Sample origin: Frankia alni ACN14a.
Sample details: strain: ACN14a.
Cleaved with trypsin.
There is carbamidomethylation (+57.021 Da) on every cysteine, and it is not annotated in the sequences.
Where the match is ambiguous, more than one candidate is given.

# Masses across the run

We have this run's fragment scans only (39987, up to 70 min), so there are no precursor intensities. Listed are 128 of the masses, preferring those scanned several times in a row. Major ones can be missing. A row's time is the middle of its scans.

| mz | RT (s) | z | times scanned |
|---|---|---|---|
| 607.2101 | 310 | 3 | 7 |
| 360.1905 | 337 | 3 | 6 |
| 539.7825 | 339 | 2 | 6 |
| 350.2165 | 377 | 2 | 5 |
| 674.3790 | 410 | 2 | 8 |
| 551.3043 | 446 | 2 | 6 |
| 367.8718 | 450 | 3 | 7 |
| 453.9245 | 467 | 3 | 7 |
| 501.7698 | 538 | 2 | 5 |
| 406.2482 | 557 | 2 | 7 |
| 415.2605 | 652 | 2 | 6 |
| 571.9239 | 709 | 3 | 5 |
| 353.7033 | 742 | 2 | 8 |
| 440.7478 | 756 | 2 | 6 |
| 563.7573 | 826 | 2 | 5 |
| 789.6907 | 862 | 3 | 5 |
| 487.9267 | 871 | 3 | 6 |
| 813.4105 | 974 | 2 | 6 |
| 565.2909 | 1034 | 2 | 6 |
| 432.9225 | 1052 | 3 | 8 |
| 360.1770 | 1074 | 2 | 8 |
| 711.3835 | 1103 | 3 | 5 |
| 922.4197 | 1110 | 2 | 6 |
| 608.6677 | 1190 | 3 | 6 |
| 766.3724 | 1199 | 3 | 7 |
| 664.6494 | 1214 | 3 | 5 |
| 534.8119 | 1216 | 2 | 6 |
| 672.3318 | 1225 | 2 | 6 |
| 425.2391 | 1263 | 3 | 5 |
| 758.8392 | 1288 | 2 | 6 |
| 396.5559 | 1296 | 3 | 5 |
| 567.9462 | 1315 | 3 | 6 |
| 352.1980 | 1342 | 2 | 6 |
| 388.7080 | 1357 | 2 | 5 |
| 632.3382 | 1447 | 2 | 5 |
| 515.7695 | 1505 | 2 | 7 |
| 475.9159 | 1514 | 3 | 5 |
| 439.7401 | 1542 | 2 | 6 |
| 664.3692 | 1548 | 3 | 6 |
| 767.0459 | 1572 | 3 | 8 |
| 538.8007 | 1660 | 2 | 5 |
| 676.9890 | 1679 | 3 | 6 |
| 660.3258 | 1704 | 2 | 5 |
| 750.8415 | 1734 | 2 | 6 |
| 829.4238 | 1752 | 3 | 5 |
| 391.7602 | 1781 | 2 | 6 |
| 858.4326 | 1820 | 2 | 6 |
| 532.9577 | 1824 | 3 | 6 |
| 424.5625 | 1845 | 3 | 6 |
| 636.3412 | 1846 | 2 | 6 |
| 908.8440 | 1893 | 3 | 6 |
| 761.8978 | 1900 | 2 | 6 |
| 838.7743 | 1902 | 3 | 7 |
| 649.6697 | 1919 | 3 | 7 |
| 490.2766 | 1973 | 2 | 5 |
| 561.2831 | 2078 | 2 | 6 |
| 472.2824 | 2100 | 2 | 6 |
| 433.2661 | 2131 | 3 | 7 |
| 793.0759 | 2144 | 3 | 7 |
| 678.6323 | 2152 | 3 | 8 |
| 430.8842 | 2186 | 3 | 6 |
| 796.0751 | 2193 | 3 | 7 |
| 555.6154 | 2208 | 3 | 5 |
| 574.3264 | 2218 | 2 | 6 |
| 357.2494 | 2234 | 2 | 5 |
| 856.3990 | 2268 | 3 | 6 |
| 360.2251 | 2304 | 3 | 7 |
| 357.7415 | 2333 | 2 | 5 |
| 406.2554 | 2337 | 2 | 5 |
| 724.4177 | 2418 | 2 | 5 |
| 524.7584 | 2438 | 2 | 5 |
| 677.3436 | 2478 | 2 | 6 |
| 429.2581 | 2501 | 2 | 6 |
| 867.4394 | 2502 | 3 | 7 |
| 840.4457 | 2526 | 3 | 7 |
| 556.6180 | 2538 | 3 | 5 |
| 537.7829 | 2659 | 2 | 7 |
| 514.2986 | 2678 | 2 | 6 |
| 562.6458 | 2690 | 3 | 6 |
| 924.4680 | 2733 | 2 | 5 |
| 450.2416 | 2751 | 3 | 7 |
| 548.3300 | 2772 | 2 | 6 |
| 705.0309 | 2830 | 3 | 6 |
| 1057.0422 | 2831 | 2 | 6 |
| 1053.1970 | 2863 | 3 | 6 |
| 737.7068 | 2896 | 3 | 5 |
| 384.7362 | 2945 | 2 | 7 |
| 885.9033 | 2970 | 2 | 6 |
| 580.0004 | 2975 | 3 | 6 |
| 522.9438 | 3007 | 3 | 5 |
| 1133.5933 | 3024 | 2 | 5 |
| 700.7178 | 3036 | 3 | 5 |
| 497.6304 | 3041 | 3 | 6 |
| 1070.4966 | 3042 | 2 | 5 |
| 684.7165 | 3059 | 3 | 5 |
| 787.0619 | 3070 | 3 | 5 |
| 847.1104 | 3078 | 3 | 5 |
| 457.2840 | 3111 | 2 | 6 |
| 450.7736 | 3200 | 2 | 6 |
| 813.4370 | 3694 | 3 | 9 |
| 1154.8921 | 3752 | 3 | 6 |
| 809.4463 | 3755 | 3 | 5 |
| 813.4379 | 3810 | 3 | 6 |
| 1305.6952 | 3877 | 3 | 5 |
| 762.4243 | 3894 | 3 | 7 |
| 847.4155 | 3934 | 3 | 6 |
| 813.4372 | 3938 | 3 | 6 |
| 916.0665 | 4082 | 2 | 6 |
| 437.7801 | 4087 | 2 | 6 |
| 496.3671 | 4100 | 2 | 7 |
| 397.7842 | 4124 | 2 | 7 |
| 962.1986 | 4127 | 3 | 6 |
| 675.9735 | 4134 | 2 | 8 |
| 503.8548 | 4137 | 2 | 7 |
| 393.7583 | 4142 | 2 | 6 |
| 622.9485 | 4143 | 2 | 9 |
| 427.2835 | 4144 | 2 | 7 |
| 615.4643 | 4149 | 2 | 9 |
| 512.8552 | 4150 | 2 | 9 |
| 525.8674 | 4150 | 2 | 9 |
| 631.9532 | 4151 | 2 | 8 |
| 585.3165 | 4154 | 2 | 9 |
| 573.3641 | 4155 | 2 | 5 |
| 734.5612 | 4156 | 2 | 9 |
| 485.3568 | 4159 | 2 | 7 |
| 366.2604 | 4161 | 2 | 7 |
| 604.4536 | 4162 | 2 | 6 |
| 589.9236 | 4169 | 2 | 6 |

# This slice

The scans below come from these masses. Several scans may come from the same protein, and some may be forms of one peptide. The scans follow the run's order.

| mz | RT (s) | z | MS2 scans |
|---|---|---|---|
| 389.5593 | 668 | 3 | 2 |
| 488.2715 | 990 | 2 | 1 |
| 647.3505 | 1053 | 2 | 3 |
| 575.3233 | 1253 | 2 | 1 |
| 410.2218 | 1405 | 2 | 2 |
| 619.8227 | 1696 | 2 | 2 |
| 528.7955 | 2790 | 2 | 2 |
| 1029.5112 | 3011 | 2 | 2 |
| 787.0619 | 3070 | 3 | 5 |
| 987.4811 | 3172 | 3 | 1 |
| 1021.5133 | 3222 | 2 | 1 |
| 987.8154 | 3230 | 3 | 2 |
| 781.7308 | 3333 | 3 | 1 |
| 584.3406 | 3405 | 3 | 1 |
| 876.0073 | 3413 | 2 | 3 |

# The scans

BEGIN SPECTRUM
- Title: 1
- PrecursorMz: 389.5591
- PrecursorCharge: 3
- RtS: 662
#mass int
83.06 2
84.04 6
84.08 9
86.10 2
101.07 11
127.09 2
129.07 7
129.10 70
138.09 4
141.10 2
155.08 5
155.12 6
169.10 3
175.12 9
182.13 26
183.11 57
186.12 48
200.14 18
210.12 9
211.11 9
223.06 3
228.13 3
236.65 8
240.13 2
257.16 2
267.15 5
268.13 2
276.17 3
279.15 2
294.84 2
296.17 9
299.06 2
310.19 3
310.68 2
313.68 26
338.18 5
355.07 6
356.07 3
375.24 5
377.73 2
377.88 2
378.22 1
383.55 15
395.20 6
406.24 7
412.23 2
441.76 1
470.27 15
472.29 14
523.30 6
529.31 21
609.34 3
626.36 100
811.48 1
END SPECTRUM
Peak labels:
Imm-Q-NH3 84.04
Imm-K-NH3 84.08
a1 101.07
internal PG-CO 127.09
internal GA 129.07
internal PG 155.08
y1 175.12
internal GK 186.12
a2 200.14
b2-H2O 210.12
b2-NH3 211.11
b2 228.13
y4^2+ 236.65
a3 257.16
b3-H2O 267.15
b3-NH3 268.13
y2 276.17
y9^3+ 294.84
b7-H2O^2+ 310.68
y6^2+ 313.68
b4-H2O 338.18
y3 375.24
y7^2+ 377.73
p-H2O^3+ 383.55
b5-H2O 395.20
y8^2+ 406.24
y9^2+ 441.76
y10^2+ 470.27
y4 472.29
b6-H2O 523.30
y5 529.31
y6-NH3 609.34
y6 626.36
y8 811.48
Assignment: QVGAGKPGPVTR, 99%
Protein: Branched-chain-amino-acid aminotransferase (ilvE, Q0RDJ5)

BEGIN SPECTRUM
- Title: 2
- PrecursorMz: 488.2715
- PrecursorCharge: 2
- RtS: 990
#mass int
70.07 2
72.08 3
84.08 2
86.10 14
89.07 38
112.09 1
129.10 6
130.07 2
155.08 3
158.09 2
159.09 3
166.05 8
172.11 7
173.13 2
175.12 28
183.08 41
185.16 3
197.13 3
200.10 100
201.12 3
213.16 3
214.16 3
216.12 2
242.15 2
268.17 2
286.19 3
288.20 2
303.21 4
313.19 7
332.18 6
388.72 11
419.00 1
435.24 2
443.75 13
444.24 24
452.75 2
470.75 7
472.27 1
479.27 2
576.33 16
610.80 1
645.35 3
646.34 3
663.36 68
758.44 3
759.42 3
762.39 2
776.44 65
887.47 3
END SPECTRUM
Peak labels:
Imm-K-NH3 84.08
Imm-L/I 86.10
Imm-R-NH3 112.09
y1-NH3 158.09
Imm-W 159.09
a2 172.11
internal IS-CO 173.13
y1 175.12
b2-NH3 183.08
b2 200.10
internal IS 201.12
internal QI-CO 214.16
internal QI 242.15
y2-NH3 286.19
y2 303.21
b3 313.19
y5^2+ 332.18
y6^2+ 388.72
y7-H2O^2+ 443.75
y7-NH3^2+ 444.24
y7^2+ 452.75
y3-NH3 472.27
p-H2O^2+ 479.27
y4 576.33
y5-H2O 645.35
y5-NH3 646.34
y5 663.36
y6-H2O 758.44
y6-NH3 759.42
y6 776.44
y7-NH3 887.47
Assignment: AQISSWKR, 99%
Protein: Branched-chain-amino-acid aminotransferase (ilvE, Q0RDJ5)

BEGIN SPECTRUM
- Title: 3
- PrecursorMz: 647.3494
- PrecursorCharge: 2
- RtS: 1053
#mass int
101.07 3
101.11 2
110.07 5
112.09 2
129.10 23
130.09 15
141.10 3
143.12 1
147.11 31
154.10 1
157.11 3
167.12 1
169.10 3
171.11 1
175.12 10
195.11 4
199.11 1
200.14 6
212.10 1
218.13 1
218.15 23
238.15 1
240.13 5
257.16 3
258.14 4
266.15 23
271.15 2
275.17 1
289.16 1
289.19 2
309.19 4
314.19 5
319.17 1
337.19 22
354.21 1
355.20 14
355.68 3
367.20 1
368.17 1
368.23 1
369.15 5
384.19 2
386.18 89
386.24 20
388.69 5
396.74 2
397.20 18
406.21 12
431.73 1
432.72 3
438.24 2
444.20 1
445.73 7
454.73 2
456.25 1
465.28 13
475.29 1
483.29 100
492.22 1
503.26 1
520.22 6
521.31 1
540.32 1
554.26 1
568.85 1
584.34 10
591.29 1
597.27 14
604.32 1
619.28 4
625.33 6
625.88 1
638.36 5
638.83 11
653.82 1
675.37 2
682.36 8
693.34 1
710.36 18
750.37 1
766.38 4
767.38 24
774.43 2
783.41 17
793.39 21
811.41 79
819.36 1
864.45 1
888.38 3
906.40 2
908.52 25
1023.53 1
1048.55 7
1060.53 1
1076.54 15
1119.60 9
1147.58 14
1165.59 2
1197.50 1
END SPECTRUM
Peak labels:
Imm-K 101.11
Imm-R-NH3 112.09
y1-H2O 129.10
y1-NH3 130.09
internal PA-CO 141.10
y1 147.11
internal PP-CO 167.12
internal PA 169.10
internal TP-CO 171.11
internal PP 195.11
internal TP 199.11
y2-H2O 200.14
internal PN 212.10
y2 218.15
internal PAA 240.13
internal PPA 266.15
b2 271.15
y3 289.19
internal PPAA 337.19
b6^2+ 355.68
internal TPPA 367.20
b3-H2O 368.17
y4-H2O 368.23
b3-NH3 369.15
b3 386.18
y4 386.24
b7-H2O^2+ 397.20
b7^2+ 406.21
b8-H2O^2+ 445.73
b8^2+ 454.73
y5 483.29
b9^2+ 503.26
y6 584.34
b5 597.27
p-NH3^2+ 638.83
a6 682.36
b6-NH3 693.34
b6 710.36
a7 783.41
b7-H2O 793.39
b7 811.41
y9 908.52
a10 1048.55
b10 1076.54
a11 1119.60
b11 1147.58
Assignment: RNDPNITPPAAK, 99%
Protein: Branched-chain-amino-acid aminotransferase (ilvE, Q0RDJ5)

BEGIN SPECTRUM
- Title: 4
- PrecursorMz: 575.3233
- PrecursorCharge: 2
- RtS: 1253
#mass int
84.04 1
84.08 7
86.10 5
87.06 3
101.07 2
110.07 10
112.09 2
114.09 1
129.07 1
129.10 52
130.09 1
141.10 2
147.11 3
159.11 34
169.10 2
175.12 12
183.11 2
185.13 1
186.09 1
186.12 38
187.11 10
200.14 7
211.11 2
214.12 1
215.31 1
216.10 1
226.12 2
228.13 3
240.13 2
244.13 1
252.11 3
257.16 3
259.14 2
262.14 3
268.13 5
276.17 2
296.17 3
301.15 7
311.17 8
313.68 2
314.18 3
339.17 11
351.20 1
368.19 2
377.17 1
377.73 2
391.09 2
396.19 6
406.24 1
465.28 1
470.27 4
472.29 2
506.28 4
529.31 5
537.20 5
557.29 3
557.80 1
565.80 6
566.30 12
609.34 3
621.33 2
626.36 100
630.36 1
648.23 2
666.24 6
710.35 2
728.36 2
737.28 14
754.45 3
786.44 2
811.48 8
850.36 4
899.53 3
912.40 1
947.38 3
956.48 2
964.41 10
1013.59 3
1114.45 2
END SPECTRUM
Compared with scan 1, this peptide measures about 17.02 Da lighter. The peaks in common include scan 1's y4, y5, y6, y6^2+, y7^2+, y8, y8^2+ and y10^2+. Moved by the same mass: that scan's b2 to 211.11.
Peak labels:
a1 84.04
Imm-K-NH3 84.08
Imm-Q 101.07
Imm-R-NH3 112.09
y1 175.12
a2 183.11
internal GAG 186.09
b2 211.11
internal VGA 228.13
a3 240.13
internal AGK 257.16
y2-NH3 259.14
b3 268.13
y2 276.17
b7^2+ 311.17
y6^2+ 313.68
internal GAGK 314.18
b4 339.17
internal PGPV 351.20
a5 368.19
y7^2+ 377.73
b5 396.19
y8^2+ 406.24
y10^2+ 470.27
y4 472.29
b6-H2O 506.28
y5 529.31
y6-NH3 609.34
b7 621.33
y6 626.36
y7 754.45
y8 811.48
Assignment: (-17.03)-QVGAGKPGPVTR, 99%
Protein: Branched-chain-amino-acid aminotransferase (ilvE, Q0RDJ5)
Likely interfering peptide: SVNLAECDDK (2+), giving y1 147.11, b2 187.11, y2 262.14, b3 301.15, y3 377.17, y4 537.20, y5 666.24, y6 737.28, y7 850.36, y8 964.41

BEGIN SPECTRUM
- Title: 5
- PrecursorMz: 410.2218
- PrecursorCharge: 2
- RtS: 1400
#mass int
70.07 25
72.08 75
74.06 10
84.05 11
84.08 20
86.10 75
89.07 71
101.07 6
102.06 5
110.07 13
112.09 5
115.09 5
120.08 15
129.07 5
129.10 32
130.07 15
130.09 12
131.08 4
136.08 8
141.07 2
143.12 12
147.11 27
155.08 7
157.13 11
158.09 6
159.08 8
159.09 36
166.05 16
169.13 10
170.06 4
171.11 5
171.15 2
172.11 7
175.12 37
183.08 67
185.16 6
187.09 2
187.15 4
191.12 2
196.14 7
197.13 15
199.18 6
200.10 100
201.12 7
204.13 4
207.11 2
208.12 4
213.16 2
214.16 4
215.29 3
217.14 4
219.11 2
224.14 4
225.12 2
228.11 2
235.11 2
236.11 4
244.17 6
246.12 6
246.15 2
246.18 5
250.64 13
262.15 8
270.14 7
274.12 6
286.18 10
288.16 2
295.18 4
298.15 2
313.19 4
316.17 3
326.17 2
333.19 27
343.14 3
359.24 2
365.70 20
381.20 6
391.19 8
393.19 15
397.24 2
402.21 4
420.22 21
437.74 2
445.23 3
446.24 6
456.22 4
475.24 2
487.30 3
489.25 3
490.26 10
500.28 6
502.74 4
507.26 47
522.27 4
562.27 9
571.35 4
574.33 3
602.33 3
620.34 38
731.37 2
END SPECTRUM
Relative to scan 2, the neutral mass is about 156.10 Da lighter. The peaks in common include scan 2's b2 and b3. Moved by the same mass: scan 2's y2 to 147.11 (y1 here), y4 to 420.22 (y3 here), y5 to 507.26 (y4 here), y6 to 620.34 (y5 here).
Peak labels:
Imm-Q-NH3 84.05
Imm-K-NH3 84.08
Imm-L/I 86.10
Imm-Q 101.07
y1-H2O 129.10
y1-NH3 130.09
y1 147.11
Imm-W 159.09
a2 172.11
b2-NH3 183.08
b2 200.10
internal IS 201.12
internal SW-CO 246.12
internal SW 274.12
b3-H2O 295.18
b3 313.19
y2-NH3 316.17
y2 333.19
y6-H2O^2+ 365.70
y3-H2O 402.21
y3 420.22
y4-H2O 489.25
y4 507.26
y5-H2O 602.33
y5 620.34
y6-NH3 731.37
Assignment: AQISSWK, 99%
Protein: Branched-chain-amino-acid aminotransferase (ilvE, Q0RDJ5)

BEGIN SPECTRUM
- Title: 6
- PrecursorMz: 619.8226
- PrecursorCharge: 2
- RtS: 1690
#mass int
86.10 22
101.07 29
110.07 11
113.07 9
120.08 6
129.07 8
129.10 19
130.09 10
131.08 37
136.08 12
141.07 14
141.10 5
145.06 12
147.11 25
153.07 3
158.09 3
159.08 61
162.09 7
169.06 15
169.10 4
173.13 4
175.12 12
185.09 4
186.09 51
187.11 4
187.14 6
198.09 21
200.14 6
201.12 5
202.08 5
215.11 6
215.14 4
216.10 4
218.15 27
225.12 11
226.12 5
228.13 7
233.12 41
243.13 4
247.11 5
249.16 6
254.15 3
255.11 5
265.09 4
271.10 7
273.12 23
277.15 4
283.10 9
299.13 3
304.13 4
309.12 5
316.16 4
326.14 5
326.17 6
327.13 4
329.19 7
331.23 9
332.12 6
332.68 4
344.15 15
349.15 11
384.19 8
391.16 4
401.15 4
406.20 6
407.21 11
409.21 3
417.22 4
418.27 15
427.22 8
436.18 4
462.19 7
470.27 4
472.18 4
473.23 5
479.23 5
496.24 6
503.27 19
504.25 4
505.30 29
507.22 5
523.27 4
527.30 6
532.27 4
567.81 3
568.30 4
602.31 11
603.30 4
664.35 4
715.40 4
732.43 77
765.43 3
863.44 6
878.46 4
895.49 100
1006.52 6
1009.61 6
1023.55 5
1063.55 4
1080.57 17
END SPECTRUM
Peak labels:
Imm-L/I 86.10
Imm-Q 101.07
y1-H2O 129.10
y1-NH3 130.09
a2 131.08
Imm-Y 136.08
b2-H2O 141.07
internal SG 145.06
y1 147.11
internal GQ-CO 158.09
b2 159.08
internal GQ 186.09
b3-H2O 198.09
y2-H2O 200.14
y2-NH3 201.12
internal NS 202.08
b3 216.10
y2 218.15
internal LN 228.13
internal YL-CO 249.16
internal SGQ-H2O 255.11
internal SGQ 273.12
internal YL 277.15
b4-NH3 327.13
y3 331.23
internal GQY 349.15
y4 418.27
internal SGQY 436.18
a5 479.23
y9-H2O^2+ 503.27
y5 505.30
b5 507.22
y10-NH3^2+ 532.27
y6-NH3 602.31
y7-NH3 715.40
y7 732.43
y8-NH3 878.46
y8 895.49
y9-NH3 1006.52
y9 1023.55
y10 1080.57
Assignment: ASGQYLNSSLAK, 99%
Protein: Branched-chain-amino-acid aminotransferase (ilvE, Q0RDJ5)

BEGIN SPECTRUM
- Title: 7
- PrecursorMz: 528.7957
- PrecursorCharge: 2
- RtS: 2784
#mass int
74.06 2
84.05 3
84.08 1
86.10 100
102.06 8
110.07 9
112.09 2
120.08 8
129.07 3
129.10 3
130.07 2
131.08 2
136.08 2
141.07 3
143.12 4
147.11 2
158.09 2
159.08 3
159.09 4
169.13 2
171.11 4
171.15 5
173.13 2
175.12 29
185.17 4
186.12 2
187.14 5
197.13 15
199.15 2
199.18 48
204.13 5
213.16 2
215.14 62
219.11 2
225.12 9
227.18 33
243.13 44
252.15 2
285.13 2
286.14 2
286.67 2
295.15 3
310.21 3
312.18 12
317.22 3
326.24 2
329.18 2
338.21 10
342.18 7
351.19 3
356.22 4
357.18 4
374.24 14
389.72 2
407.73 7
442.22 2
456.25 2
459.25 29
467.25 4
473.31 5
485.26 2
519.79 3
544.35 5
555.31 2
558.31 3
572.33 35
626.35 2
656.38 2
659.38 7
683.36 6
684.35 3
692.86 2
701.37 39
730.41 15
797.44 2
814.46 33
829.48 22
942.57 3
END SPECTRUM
Peak labels:
Imm-E-H2O 84.05
Imm-L/I 86.10
a1 102.06
Imm-H 110.07
Imm-R-NH3 112.09
Imm-F 120.08
y1-NH3 158.09
y1 175.12
internal LL-CO 199.18
a2 215.14
b2-H2O 225.12
internal LL 227.18
b2 243.13
internal FH 285.13
y4^2+ 286.67
y2-NH3 295.15
y2 312.18
b3-H2O 338.21
y5-H2O^2+ 342.18
y5^2+ 351.19
b3 356.22
y6^2+ 407.73
y3-NH3 442.22
y3 459.25
b4-H2O 467.25
b4 485.26
p-H2O^2+ 519.79
y4-NH3 555.31
y4 572.33
y5-H2O 683.36
y5 701.37
y6-NH3 797.44
y6 814.46
Assignment: ELLEIFHR, 99%
Protein: Branched-chain-amino-acid aminotransferase (ilvE, Q0RDJ5)

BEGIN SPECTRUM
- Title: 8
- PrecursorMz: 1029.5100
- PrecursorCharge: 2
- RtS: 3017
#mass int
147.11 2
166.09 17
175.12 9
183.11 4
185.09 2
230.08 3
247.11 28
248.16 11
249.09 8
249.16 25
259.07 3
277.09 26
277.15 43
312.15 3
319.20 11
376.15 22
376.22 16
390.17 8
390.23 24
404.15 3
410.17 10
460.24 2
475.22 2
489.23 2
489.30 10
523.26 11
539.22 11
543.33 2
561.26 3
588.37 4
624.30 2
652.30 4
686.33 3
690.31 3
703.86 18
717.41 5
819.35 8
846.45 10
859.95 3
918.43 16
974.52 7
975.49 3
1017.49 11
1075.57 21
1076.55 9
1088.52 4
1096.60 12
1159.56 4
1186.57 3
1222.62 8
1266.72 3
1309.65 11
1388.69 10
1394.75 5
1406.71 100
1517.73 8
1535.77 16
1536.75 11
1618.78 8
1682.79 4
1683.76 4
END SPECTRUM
Peak labels:
y1 147.11
internal PS 185.09
internal VM(+15.99) 247.11
y2 248.16
internal M(+15.99)E-CO 249.09
a2 249.16
internal M(+15.99)E-H2O 259.07
internal M(+15.99)E 277.09
b2 277.15
y3 319.20
internal VM(+15.99)E 376.15
b3 376.22
y4 390.23
internal YVM(+15.99) 410.17
y5 489.30
b4 523.26
internal YVM(+15.99)E 539.22
y6 588.37
a5 624.30
b5 652.30
internal PSFTQE 690.31
y13^2+ 703.86
y7 717.41
y8 846.45
y9 974.52
y10 1075.57
y11 1222.62
y12 1309.65
y13-H2O 1388.69
y13 1406.71
y14-H2O 1517.73
y15-CH4SO 1618.78
y15 1682.79
Assignment: IYVM(+15.99)EPSFTQEEVVAATK, 99%
Protein: Branched-chain-amino-acid aminotransferase (ilvE, Q0RDJ5)

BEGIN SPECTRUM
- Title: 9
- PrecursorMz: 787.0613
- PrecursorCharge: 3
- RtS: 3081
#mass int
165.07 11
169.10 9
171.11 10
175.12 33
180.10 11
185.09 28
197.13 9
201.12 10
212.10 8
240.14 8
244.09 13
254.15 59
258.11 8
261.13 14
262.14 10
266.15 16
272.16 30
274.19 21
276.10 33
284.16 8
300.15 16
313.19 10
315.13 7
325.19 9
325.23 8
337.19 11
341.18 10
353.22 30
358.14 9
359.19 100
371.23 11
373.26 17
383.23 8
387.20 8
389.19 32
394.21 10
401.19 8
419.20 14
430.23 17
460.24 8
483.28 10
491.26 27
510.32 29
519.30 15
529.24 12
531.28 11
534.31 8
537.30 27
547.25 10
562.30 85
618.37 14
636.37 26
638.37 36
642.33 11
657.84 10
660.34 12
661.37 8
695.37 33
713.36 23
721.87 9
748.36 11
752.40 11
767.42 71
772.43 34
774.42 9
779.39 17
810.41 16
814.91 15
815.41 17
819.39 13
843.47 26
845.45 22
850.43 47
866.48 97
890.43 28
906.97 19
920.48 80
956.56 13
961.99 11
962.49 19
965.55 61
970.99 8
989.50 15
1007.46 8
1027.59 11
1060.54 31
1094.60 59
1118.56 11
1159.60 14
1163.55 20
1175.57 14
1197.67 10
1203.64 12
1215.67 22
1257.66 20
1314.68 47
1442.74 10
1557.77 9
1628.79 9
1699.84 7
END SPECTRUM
Peak labels:
y1 175.12
internal SI 201.12
internal DQ 244.09
b3-H2O 254.15
internal EQ 258.11
internal IM(+15.99) 261.13
b3 272.16
y2 274.19
internal M(+15.99)Q 276.10
internal QIA 313.19
internal ADQ 315.13
y3 373.26
internal IM(+15.99)Q 389.19
b4-H2O 401.19
b4 419.20
y8^2+ 483.28
y4 510.32
b5-H2O 529.24
b5 547.25
y5 638.37
b6-H2O 642.33
y11^2+ 657.84
b6 660.34
b7-H2O 713.36
y12^2+ 721.87
y6 767.42
y13^2+ 779.39
y14^2+ 814.91
y14^2+ iso1 815.41
y15^2+ 850.43
y7 866.48
y16^2+ 906.97
y17-H2O^2+ 961.99
y17-NH3^2+ 962.49
y8 965.55
y17^2+ 970.99
y9 1094.60
y10 1257.66
y11 1314.68
y12 1442.74
y13 1557.77
y15 1699.84
Assignment: ASIM(+15.99)QIAADQGYEVVEQHVVR, 99%
Protein: Branched-chain-amino-acid aminotransferase (ilvE, Q0RDJ5)
Likely interfering peptide: VATVPSVPAGPPAAPSGV (2+), giving b2 171.11, y3 262.14, y4 359.19, y5 430.23, y8 695.37, y9 752.40, y11 920.48, y14 1203.64, b14 1215.67

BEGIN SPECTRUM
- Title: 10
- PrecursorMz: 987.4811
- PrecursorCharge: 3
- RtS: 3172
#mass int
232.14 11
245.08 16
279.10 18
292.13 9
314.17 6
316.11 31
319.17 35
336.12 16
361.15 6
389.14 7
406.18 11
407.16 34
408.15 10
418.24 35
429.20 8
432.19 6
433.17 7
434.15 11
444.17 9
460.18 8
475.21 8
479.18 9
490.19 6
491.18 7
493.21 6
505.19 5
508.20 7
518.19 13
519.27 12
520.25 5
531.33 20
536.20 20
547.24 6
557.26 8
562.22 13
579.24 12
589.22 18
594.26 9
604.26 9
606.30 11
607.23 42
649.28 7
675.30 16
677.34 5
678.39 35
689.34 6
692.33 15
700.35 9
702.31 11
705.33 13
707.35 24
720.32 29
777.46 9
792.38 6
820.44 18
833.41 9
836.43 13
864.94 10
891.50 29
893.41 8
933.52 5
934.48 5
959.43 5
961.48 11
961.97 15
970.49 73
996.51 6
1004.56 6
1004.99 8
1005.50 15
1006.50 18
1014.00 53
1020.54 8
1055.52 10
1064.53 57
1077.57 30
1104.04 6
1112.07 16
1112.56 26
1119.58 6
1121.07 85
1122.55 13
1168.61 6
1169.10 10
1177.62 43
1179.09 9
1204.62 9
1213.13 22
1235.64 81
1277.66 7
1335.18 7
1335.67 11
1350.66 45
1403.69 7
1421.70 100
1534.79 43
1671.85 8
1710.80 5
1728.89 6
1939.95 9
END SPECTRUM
Peak labels:
y2 232.14
internal DE 245.08
internal YD 279.10
b3 292.13
internal EAI 314.17
internal DEA 316.11
y3 319.17
internal GYD 336.12
b4-H2O 389.14
internal PNGH 406.18
b4 407.16
y4 418.24
internal DEAI 429.20
internal YDEA 479.18
a5 508.20
b5-H2O 518.19
internal PNGHI 519.27
y5 531.33
b5 536.20
a6 579.24
b6-H2O 589.22
b6 607.23
y6 678.39
a7 692.33
b7-H2O 702.31
b7 720.32
y7 777.46
b8 833.41
y16^2+ 836.43
y17^2+ 864.94
y8 891.50
y19-H2O^2+ 961.48
y19-NH3^2+ 961.97
y19^2+ 970.49
y20-H2O^2+ 1004.99
y20-H2O^2+ iso1 1005.50
y20^2+ 1014.00
y9 1020.54
y21-H2O^2+ 1055.52
y21^2+ 1064.53
y10 1077.57
y22-H2O^2+ 1112.07
y22-NH3^2+ 1112.56
y22^2+ 1121.07
y23-H2O^2+ 1168.61
y23-NH3^2+ 1169.10
y23^2+ 1177.62
y24-NH3^2+ 1204.62
y24^2+ 1213.13
y12 1235.64
y25^2+ 1277.66
y13 1350.66
y14-H2O 1403.69
y14 1421.70
y15 1534.79
y16 1671.85
y19 1939.95
Assignment: AGYDEAILTSPNGHIADGTGENVFIVSGR, 99%
Protein: Branched-chain-amino-acid aminotransferase (ilvE, Q0RDJ5)

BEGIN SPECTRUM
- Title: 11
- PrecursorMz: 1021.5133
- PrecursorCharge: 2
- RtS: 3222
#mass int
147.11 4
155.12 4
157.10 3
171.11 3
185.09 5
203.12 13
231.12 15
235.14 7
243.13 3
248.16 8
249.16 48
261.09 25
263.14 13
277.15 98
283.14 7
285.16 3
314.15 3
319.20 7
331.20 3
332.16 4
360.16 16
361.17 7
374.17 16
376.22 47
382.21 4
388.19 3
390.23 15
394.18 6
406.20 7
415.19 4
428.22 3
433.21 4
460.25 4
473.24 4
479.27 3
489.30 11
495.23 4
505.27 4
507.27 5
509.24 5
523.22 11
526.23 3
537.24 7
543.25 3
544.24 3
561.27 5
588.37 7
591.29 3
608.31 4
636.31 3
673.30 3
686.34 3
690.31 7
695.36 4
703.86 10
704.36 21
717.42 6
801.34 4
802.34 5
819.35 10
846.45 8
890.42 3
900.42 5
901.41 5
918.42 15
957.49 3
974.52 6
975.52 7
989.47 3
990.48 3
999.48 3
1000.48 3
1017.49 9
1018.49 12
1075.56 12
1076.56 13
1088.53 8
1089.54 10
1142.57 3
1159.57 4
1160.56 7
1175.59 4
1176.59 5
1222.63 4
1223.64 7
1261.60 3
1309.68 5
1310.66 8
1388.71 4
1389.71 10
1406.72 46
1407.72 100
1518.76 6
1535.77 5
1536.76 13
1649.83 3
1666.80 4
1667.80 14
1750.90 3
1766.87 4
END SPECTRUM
Against scan 8, this peptide measures about 15.99 Da lighter. Shared peaks include scan 8's y7, y8, y9, y10, y11, y12, y13 and y13^2+. Shifted by that mass: that scan's b4 to 507.27, b5 to 636.31, y15 to 1666.80.
Peak labels:
y1 147.11
internal PS-CO 157.10
internal VA 171.11
internal PS 185.09
internal VM-CO 203.12
internal VM 231.12
internal YV-CO 235.14
y2 248.16
a2 249.16
internal ME 261.09
internal YV 263.14
b2 277.15
internal PSF-H2O 314.15
y3 319.20
internal PSF 332.16
internal VME 360.16
b3 376.22
y4 390.23
internal YVM 394.18
internal PSFT 433.21
a4 479.27
y5 489.30
b4 507.27
internal YVME 523.22
internal PSFTQ 561.27
y6 588.37
a5 608.31
b5 636.31
internal PSFTQE 690.31
y13^2+ 703.86
y7 717.42
y8 846.45
y9-NH3 957.49
y9 974.52
y9 iso1 975.52
y10 1075.56
y10 iso1 1076.56
y11 1222.63
y12 1309.68
y13-H2O 1388.71
y13 1406.72
y14 1535.77
y15 1666.80
Assignment: IYVMEPSFTQEEVVAATK, 99%
Protein: Branched-chain-amino-acid aminotransferase (ilvE, Q0RDJ5)

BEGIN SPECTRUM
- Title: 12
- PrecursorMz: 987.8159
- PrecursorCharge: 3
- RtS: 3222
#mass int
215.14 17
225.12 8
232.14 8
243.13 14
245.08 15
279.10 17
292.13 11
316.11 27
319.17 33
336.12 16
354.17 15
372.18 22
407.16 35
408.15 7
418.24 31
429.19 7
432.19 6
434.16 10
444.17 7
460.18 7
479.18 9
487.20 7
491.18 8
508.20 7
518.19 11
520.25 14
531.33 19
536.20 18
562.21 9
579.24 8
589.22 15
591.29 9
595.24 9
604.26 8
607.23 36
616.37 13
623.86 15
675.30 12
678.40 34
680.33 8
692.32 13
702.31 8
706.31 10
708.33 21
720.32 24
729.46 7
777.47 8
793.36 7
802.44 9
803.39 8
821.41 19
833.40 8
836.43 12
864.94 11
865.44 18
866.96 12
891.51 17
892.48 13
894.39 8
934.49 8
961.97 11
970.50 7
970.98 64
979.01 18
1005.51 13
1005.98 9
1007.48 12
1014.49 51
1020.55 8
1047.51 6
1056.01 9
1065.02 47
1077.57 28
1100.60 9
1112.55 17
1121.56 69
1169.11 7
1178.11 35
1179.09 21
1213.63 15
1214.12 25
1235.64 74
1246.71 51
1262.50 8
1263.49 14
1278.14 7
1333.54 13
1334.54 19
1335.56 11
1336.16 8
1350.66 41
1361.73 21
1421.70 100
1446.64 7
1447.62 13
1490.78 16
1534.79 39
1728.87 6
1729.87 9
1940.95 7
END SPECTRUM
Against scan 10, the neutral mass is about 1.00 Da heavier. Recurring here: scan 10's y9, y10, y12, y13, y14, y15, y16^2+ and y17^2+. Moved by the same mass, divided by the ion's charge: that scan's y19 to 1940.95, y19^2+ to 970.98, y20^2+ to 1014.49, y21^2+ to 1065.02, y22^2+ to 1121.56.
Peak labels:
internal LT 215.14
y2 232.14
internal DE 245.08
internal YD 279.10
b3 292.13
internal DEA 316.11
y3 319.17
internal GYD 336.12
b4 407.16
y4 418.24
internal YDEA 479.18
a5 508.20
b5-H2O 518.19
internal PN(+0.98)GHI 520.25
y5 531.33
b5 536.20
a6 579.24
b6-H2O 589.22
internal PN(+0.98)GHIA 591.29
b6 607.23
y6 678.40
a7 692.32
b7-H2O 702.31
b7 720.32
y7 777.47
b8 833.40
y16^2+ 836.43
y17^2+ 864.94
y17^2+ iso1 865.44
y8 891.51
y19-H2O^2+ 961.97
y19^2+ 970.98
y20-NH3^2+ 1005.98
y20^2+ 1014.49
y9 1020.55
y21-H2O^2+ 1056.01
y21^2+ 1065.02
y10 1077.57
y22-H2O^2+ 1112.55
y22^2+ 1121.56
y23-H2O^2+ 1169.11
y23^2+ 1178.11
y24^2+ 1213.63
y24^2+ iso1 1214.12
y12 1235.64
y25^2+ 1278.14
y13 1350.66
y14 1421.70
y15 1534.79
y17 1728.87
y17 iso1 1729.87
y19 1940.95
Assignment: AGYDEAILTSPN(+0.98)GHIADGTGENVFIVSGR, 95%
Protein: Branched-chain-amino-acid aminotransferase (ilvE, Q0RDJ5)

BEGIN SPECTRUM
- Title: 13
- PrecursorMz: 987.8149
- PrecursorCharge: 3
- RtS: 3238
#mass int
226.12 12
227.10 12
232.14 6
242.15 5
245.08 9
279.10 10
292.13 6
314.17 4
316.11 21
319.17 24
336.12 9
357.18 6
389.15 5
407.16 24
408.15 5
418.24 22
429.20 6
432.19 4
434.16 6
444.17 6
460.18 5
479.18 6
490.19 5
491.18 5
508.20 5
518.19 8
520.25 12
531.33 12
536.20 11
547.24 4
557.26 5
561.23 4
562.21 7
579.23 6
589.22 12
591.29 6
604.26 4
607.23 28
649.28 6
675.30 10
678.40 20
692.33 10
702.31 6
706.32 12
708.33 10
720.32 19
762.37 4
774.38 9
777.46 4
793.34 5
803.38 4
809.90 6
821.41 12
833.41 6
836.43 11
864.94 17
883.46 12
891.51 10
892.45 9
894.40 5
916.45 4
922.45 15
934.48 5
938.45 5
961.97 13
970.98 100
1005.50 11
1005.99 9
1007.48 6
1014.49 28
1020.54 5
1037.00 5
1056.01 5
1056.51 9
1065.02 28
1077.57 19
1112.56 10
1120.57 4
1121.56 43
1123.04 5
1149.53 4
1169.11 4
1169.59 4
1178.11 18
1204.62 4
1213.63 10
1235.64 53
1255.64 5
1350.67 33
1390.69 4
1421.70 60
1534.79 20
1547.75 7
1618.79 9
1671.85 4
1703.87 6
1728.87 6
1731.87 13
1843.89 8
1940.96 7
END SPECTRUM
Same precursor as scan 12 and at about the same time. Shared peaks include scan 12's y17^2+, y19, y19^2+, y20^2+, y21^2+, y22^2+, y23^2+ and y24^2+.
Peak labels:
y2 232.14
internal DE 245.08
internal YD 279.10
b3 292.13
internal EAI 314.17
internal DEA 316.11
y3 319.17
internal GYD 336.12
internal IADG 357.18
b4-H2O 389.15
b4 407.16
y4 418.24
internal DEAI 429.20
internal YDEA 479.18
a5 508.20
b5-H2O 518.19
internal PN(+0.98)GHI 520.25
y5 531.33
b5 536.20
b6-H2O 589.22
internal PN(+0.98)GHIA 591.29
b6 607.23
y6 678.40
a7 692.33
b7-H2O 702.31
b7 720.32
y7 777.46
b8 833.41
y16^2+ 836.43
y17^2+ 864.94
y8 891.51
b9-H2O 916.45
y18^2+ 922.45
y19-H2O^2+ 961.97
y19^2+ 970.98
y20-H2O^2+ 1005.50
y20-NH3^2+ 1005.99
y20^2+ 1014.49
y9 1020.54
y21-H2O^2+ 1056.01
y21-NH3^2+ 1056.51
y21^2+ 1065.02
y10 1077.57
y22-H2O^2+ 1112.56
y22^2+ 1121.56
y23-H2O^2+ 1169.11
y23-NH3^2+ 1169.59
y23^2+ 1178.11
y24-H2O^2+ 1204.62
y24^2+ 1213.63
y12 1235.64
y13 1350.67
y14 1421.70
y15 1534.79
y16 1671.85
y17 1728.87
y18 1843.89
y19 1940.96
Assignment: AGYDEAILTSPN(+0.98)GHIADGTGENVFIVSGR, 99%
Protein: Branched-chain-amino-acid aminotransferase (ilvE, Q0RDJ5)

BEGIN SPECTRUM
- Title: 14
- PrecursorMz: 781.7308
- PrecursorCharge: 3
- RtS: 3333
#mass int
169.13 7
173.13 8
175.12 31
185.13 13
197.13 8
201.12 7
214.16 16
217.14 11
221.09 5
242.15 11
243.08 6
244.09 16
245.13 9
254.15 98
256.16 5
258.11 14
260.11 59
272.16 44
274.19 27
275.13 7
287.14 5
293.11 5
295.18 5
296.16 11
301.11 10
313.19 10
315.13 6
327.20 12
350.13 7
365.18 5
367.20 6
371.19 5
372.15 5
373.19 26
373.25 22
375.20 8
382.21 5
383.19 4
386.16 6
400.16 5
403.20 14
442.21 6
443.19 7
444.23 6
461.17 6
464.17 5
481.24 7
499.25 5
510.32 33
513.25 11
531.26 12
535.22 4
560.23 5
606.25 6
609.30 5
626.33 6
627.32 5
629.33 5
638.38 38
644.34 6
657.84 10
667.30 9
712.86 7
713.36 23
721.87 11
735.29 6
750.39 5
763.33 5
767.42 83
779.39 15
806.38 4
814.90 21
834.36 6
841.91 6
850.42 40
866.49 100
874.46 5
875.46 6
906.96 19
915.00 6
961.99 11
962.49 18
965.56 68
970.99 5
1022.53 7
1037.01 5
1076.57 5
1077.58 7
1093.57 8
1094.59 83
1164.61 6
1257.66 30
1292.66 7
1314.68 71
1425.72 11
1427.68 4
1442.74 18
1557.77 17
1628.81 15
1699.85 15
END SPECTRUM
Against scan 9, the neutral mass is about 15.99 Da lighter. Shared peaks include scan 9's y12^2+, y13, y13^2+, y14^2+, y15, y15^2+, y16^2+ and y17^2+. Shifted by that mass: that scan's b4 to 403.20, b5 to 531.26, b6 to 644.34.
Peak labels:
internal SI-CO 173.13
y1 175.12
internal IA 185.13
internal SI 201.12
internal QI-CO 214.16
internal IM-CO 217.14
internal GY 221.09
internal QI 242.15
internal DQ 244.09
internal IM 245.13
b3-H2O 254.15
internal EQ 258.11
internal MQ 260.11
b3 272.16
y2 274.19
internal YE 293.11
internal DQG 301.11
internal QIA 313.19
internal ADQ 315.13
internal GYE 350.13
internal IAAD 371.19
internal ADQG 372.15
internal IMQ 373.19
y3 373.25
y6-H2O^2+ 375.20
internal AADQ 386.16
b4 403.20
internal MQIA 444.23
internal DQGY 464.17
y4 510.32
b5-H2O 513.25
b5 531.26
b6-H2O 626.33
b6-NH3 627.32
y10^2+ 629.33
y5 638.38
b6 644.34
y11^2+ 657.84
y12-H2O^2+ 712.86
y12-NH3^2+ 713.36
y12^2+ 721.87
y6-NH3 750.39
y6 767.42
y13^2+ 779.39
y14^2+ 814.90
y15-NH3^2+ 841.91
y15^2+ 850.42
y7 866.49
y16^2+ 906.96
y17-H2O^2+ 961.99
y17-NH3^2+ 962.49
y8 965.56
y17^2+ 970.99
y9-NH3 1077.58
y9 1094.59
y10 1257.66
y11 1314.68
y12-NH3 1425.72
y12 1442.74
y13 1557.77
y14 1628.81
y15 1699.85
Assignment: ASIMQIAADQGYEVVEQHVVR, 99%
Protein: Branched-chain-amino-acid aminotransferase (ilvE, Q0RDJ5)

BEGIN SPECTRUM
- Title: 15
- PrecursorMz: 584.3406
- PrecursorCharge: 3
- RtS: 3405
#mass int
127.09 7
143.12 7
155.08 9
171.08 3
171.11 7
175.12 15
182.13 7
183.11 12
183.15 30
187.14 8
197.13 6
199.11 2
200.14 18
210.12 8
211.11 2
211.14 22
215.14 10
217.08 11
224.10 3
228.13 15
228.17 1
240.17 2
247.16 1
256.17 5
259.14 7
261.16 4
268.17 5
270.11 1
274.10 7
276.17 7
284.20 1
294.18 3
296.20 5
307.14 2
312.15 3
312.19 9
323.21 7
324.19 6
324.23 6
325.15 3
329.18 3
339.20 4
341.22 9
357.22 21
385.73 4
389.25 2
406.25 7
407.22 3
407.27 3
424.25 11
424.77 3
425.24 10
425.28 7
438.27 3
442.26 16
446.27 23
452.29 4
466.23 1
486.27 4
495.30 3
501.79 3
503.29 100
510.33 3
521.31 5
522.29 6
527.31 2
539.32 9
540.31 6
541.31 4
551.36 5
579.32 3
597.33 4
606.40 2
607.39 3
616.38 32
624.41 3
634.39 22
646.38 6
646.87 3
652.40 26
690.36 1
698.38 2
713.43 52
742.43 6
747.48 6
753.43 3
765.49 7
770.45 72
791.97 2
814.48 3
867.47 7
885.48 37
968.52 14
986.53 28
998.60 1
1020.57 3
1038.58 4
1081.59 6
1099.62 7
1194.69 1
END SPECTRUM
Peak labels:
internal GP-CO 127.09
internal LG-CO 143.12
internal GP 155.08
internal LG 171.11
y1 175.12
internal PL-CO 183.15
internal IT-CO 187.14
internal IT-H2O 197.13
internal TP 199.11
a2 200.14
b2-H2O 210.12
b2-NH3 211.11
internal PL 211.14
internal IT 215.14
internal TD 217.08
b2 228.13
y2-NH3 259.14
internal GPL 268.17
internal DGP 270.11
internal TDG 274.10
y2 276.17
internal ITP-H2O 294.18
internal ITP 312.19
b3-H2O 323.21
b3-NH3 324.19
internal PLL 324.23
internal GGIT 329.18
b3 341.22
y7^2+ 357.22
y8^2+ 385.73
y3 389.25
b4-H2O 424.25
b4-NH3 425.24
internal ITPL 425.28
internal PLGGI 438.27
b4 442.26
y4 446.27
y5-NH3 486.27
y5 503.29
b5-H2O 521.31
b5-NH3 522.29
b5 539.32
y11-H2O^2+ 541.31
internal PLLTDG 597.33
y6 616.38
a6 624.41
b6-H2O 634.39
y13-H2O^2+ 646.38
y13-NH3^2+ 646.87
b6 652.40
y7 713.43
b7-H2O 747.48
y8-NH3 753.43
b7 765.49
y8 770.45
y9-H2O 867.47
y9 885.48
y10-H2O 968.52
y10 986.53
b10-H2O 1020.57
b10 1038.58
y11-H2O 1081.59
y11 1099.62
y12-H2O 1194.69
Assignment: QVITPLLTDGPLGGITR, 99%
Protein: Branched-chain-amino-acid aminotransferase (ilvE, Q0RDJ5)

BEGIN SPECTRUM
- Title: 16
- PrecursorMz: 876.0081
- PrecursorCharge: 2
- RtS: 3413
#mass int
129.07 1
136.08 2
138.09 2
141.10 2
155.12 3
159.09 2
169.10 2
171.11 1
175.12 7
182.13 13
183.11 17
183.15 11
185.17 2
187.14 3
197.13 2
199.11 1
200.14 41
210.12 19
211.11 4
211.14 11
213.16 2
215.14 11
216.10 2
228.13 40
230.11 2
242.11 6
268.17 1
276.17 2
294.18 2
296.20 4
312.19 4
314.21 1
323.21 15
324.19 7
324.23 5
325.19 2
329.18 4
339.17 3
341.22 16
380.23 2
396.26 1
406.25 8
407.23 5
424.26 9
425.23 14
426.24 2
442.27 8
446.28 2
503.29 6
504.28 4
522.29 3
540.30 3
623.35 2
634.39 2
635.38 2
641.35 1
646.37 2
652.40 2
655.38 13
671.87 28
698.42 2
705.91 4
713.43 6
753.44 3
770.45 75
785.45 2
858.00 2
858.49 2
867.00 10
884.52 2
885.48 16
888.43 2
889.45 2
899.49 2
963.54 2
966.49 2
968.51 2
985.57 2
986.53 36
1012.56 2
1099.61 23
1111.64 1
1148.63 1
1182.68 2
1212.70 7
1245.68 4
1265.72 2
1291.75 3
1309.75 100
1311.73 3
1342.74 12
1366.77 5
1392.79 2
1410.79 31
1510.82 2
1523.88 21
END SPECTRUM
Same neutral mass as scan 15, in a different charge state and at about the same time. Shared peaks include that scan's y2, y4, y5, y7, y8, y9, y10 and y11.
Peak labels:
internal LG 171.11
y1 175.12
internal PL-CO 183.15
internal VI-CO 185.17
internal IT-CO 187.14
internal IT-H2O 197.13
internal TP 199.11
a2 200.14
b2-H2O 210.12
b2-NH3 211.11
internal PL 211.14
internal VI 213.16
internal IT 215.14
b2 228.13
internal GPL 268.17
y2 276.17
internal ITP-H2O 294.18
internal VIT-H2O 296.20
internal ITP 312.19
internal VIT 314.21
b3-H2O 323.21
b3-NH3 324.19
internal PLL 324.23
internal GPLG 325.19
internal GGIT 329.18
b3 341.22
b4-H2O 424.26
b4 442.27
y4 446.28
y5 503.29
b5-NH3 522.29
internal PLLTD 540.30
b6-H2O 634.39
b6-NH3 635.38
y13-H2O^2+ 646.37
b6 652.40
y13^2+ 655.38
y14^2+ 705.91
y7 713.43
y8 770.45
p-H2O^2+ 867.00
y9 885.48
b9-H2O 963.54
y10 986.53
y11 1099.61
y12 1212.70
y13-H2O 1291.75
y13 1309.75
y14-H2O 1392.79
y14 1410.79
y15 1523.88
Assignment: QVITPLLTDGPLGGITR, 99%
Protein: Branched-chain-amino-acid aminotransferase (ilvE, Q0RDJ5)

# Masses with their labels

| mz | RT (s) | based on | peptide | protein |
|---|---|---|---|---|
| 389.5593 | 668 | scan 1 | QVGAGKPGPVTR | ilvE |
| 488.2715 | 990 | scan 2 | AQISSWKR | ilvE |
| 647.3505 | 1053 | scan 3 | RNDPNITPPAAK | ilvE |
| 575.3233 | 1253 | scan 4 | (-17.03)-QVGAGKPGPVTR | ilvE |
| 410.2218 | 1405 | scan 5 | AQISSWK | ilvE |
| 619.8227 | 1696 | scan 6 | ASGQYLNSSLAK | ilvE |
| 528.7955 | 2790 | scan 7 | ELLEIFHR | ilvE |
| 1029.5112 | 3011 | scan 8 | IYVM(+15.99)EPSFTQEEVVAATK | ilvE |
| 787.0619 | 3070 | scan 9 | ASIM(+15.99)QIAADQGYEVVEQHVVR | ilvE |
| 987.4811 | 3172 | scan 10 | AGYDEAILTSPNGHIADGTGENVFIVSGR | ilvE |
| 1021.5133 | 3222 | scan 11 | IYVMEPSFTQEEVVAATK | ilvE |
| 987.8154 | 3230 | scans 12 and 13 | AGYDEAILTSPN(+0.98)GHIADGTGENVFIVSGR | ilvE |
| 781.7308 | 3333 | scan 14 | ASIMQIAADQGYEVVEQHVVR | ilvE |
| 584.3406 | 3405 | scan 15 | QVITPLLTDGPLGGITR | ilvE |
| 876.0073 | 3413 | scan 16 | QVITPLLTDGPLGGITR | ilvE |

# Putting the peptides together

- Scans 1, 2, 3, 4, 5, 6, 7, 8, 9, 10, 11, 12, 13, 14, 15 and 16: 10 peptides of Branched-chain-amino-acid aminotransferase (ilvE, Q0RDJ5). These scans cover residues 57-74, 131-161, 167-233 and 261-280 of its 298 residues.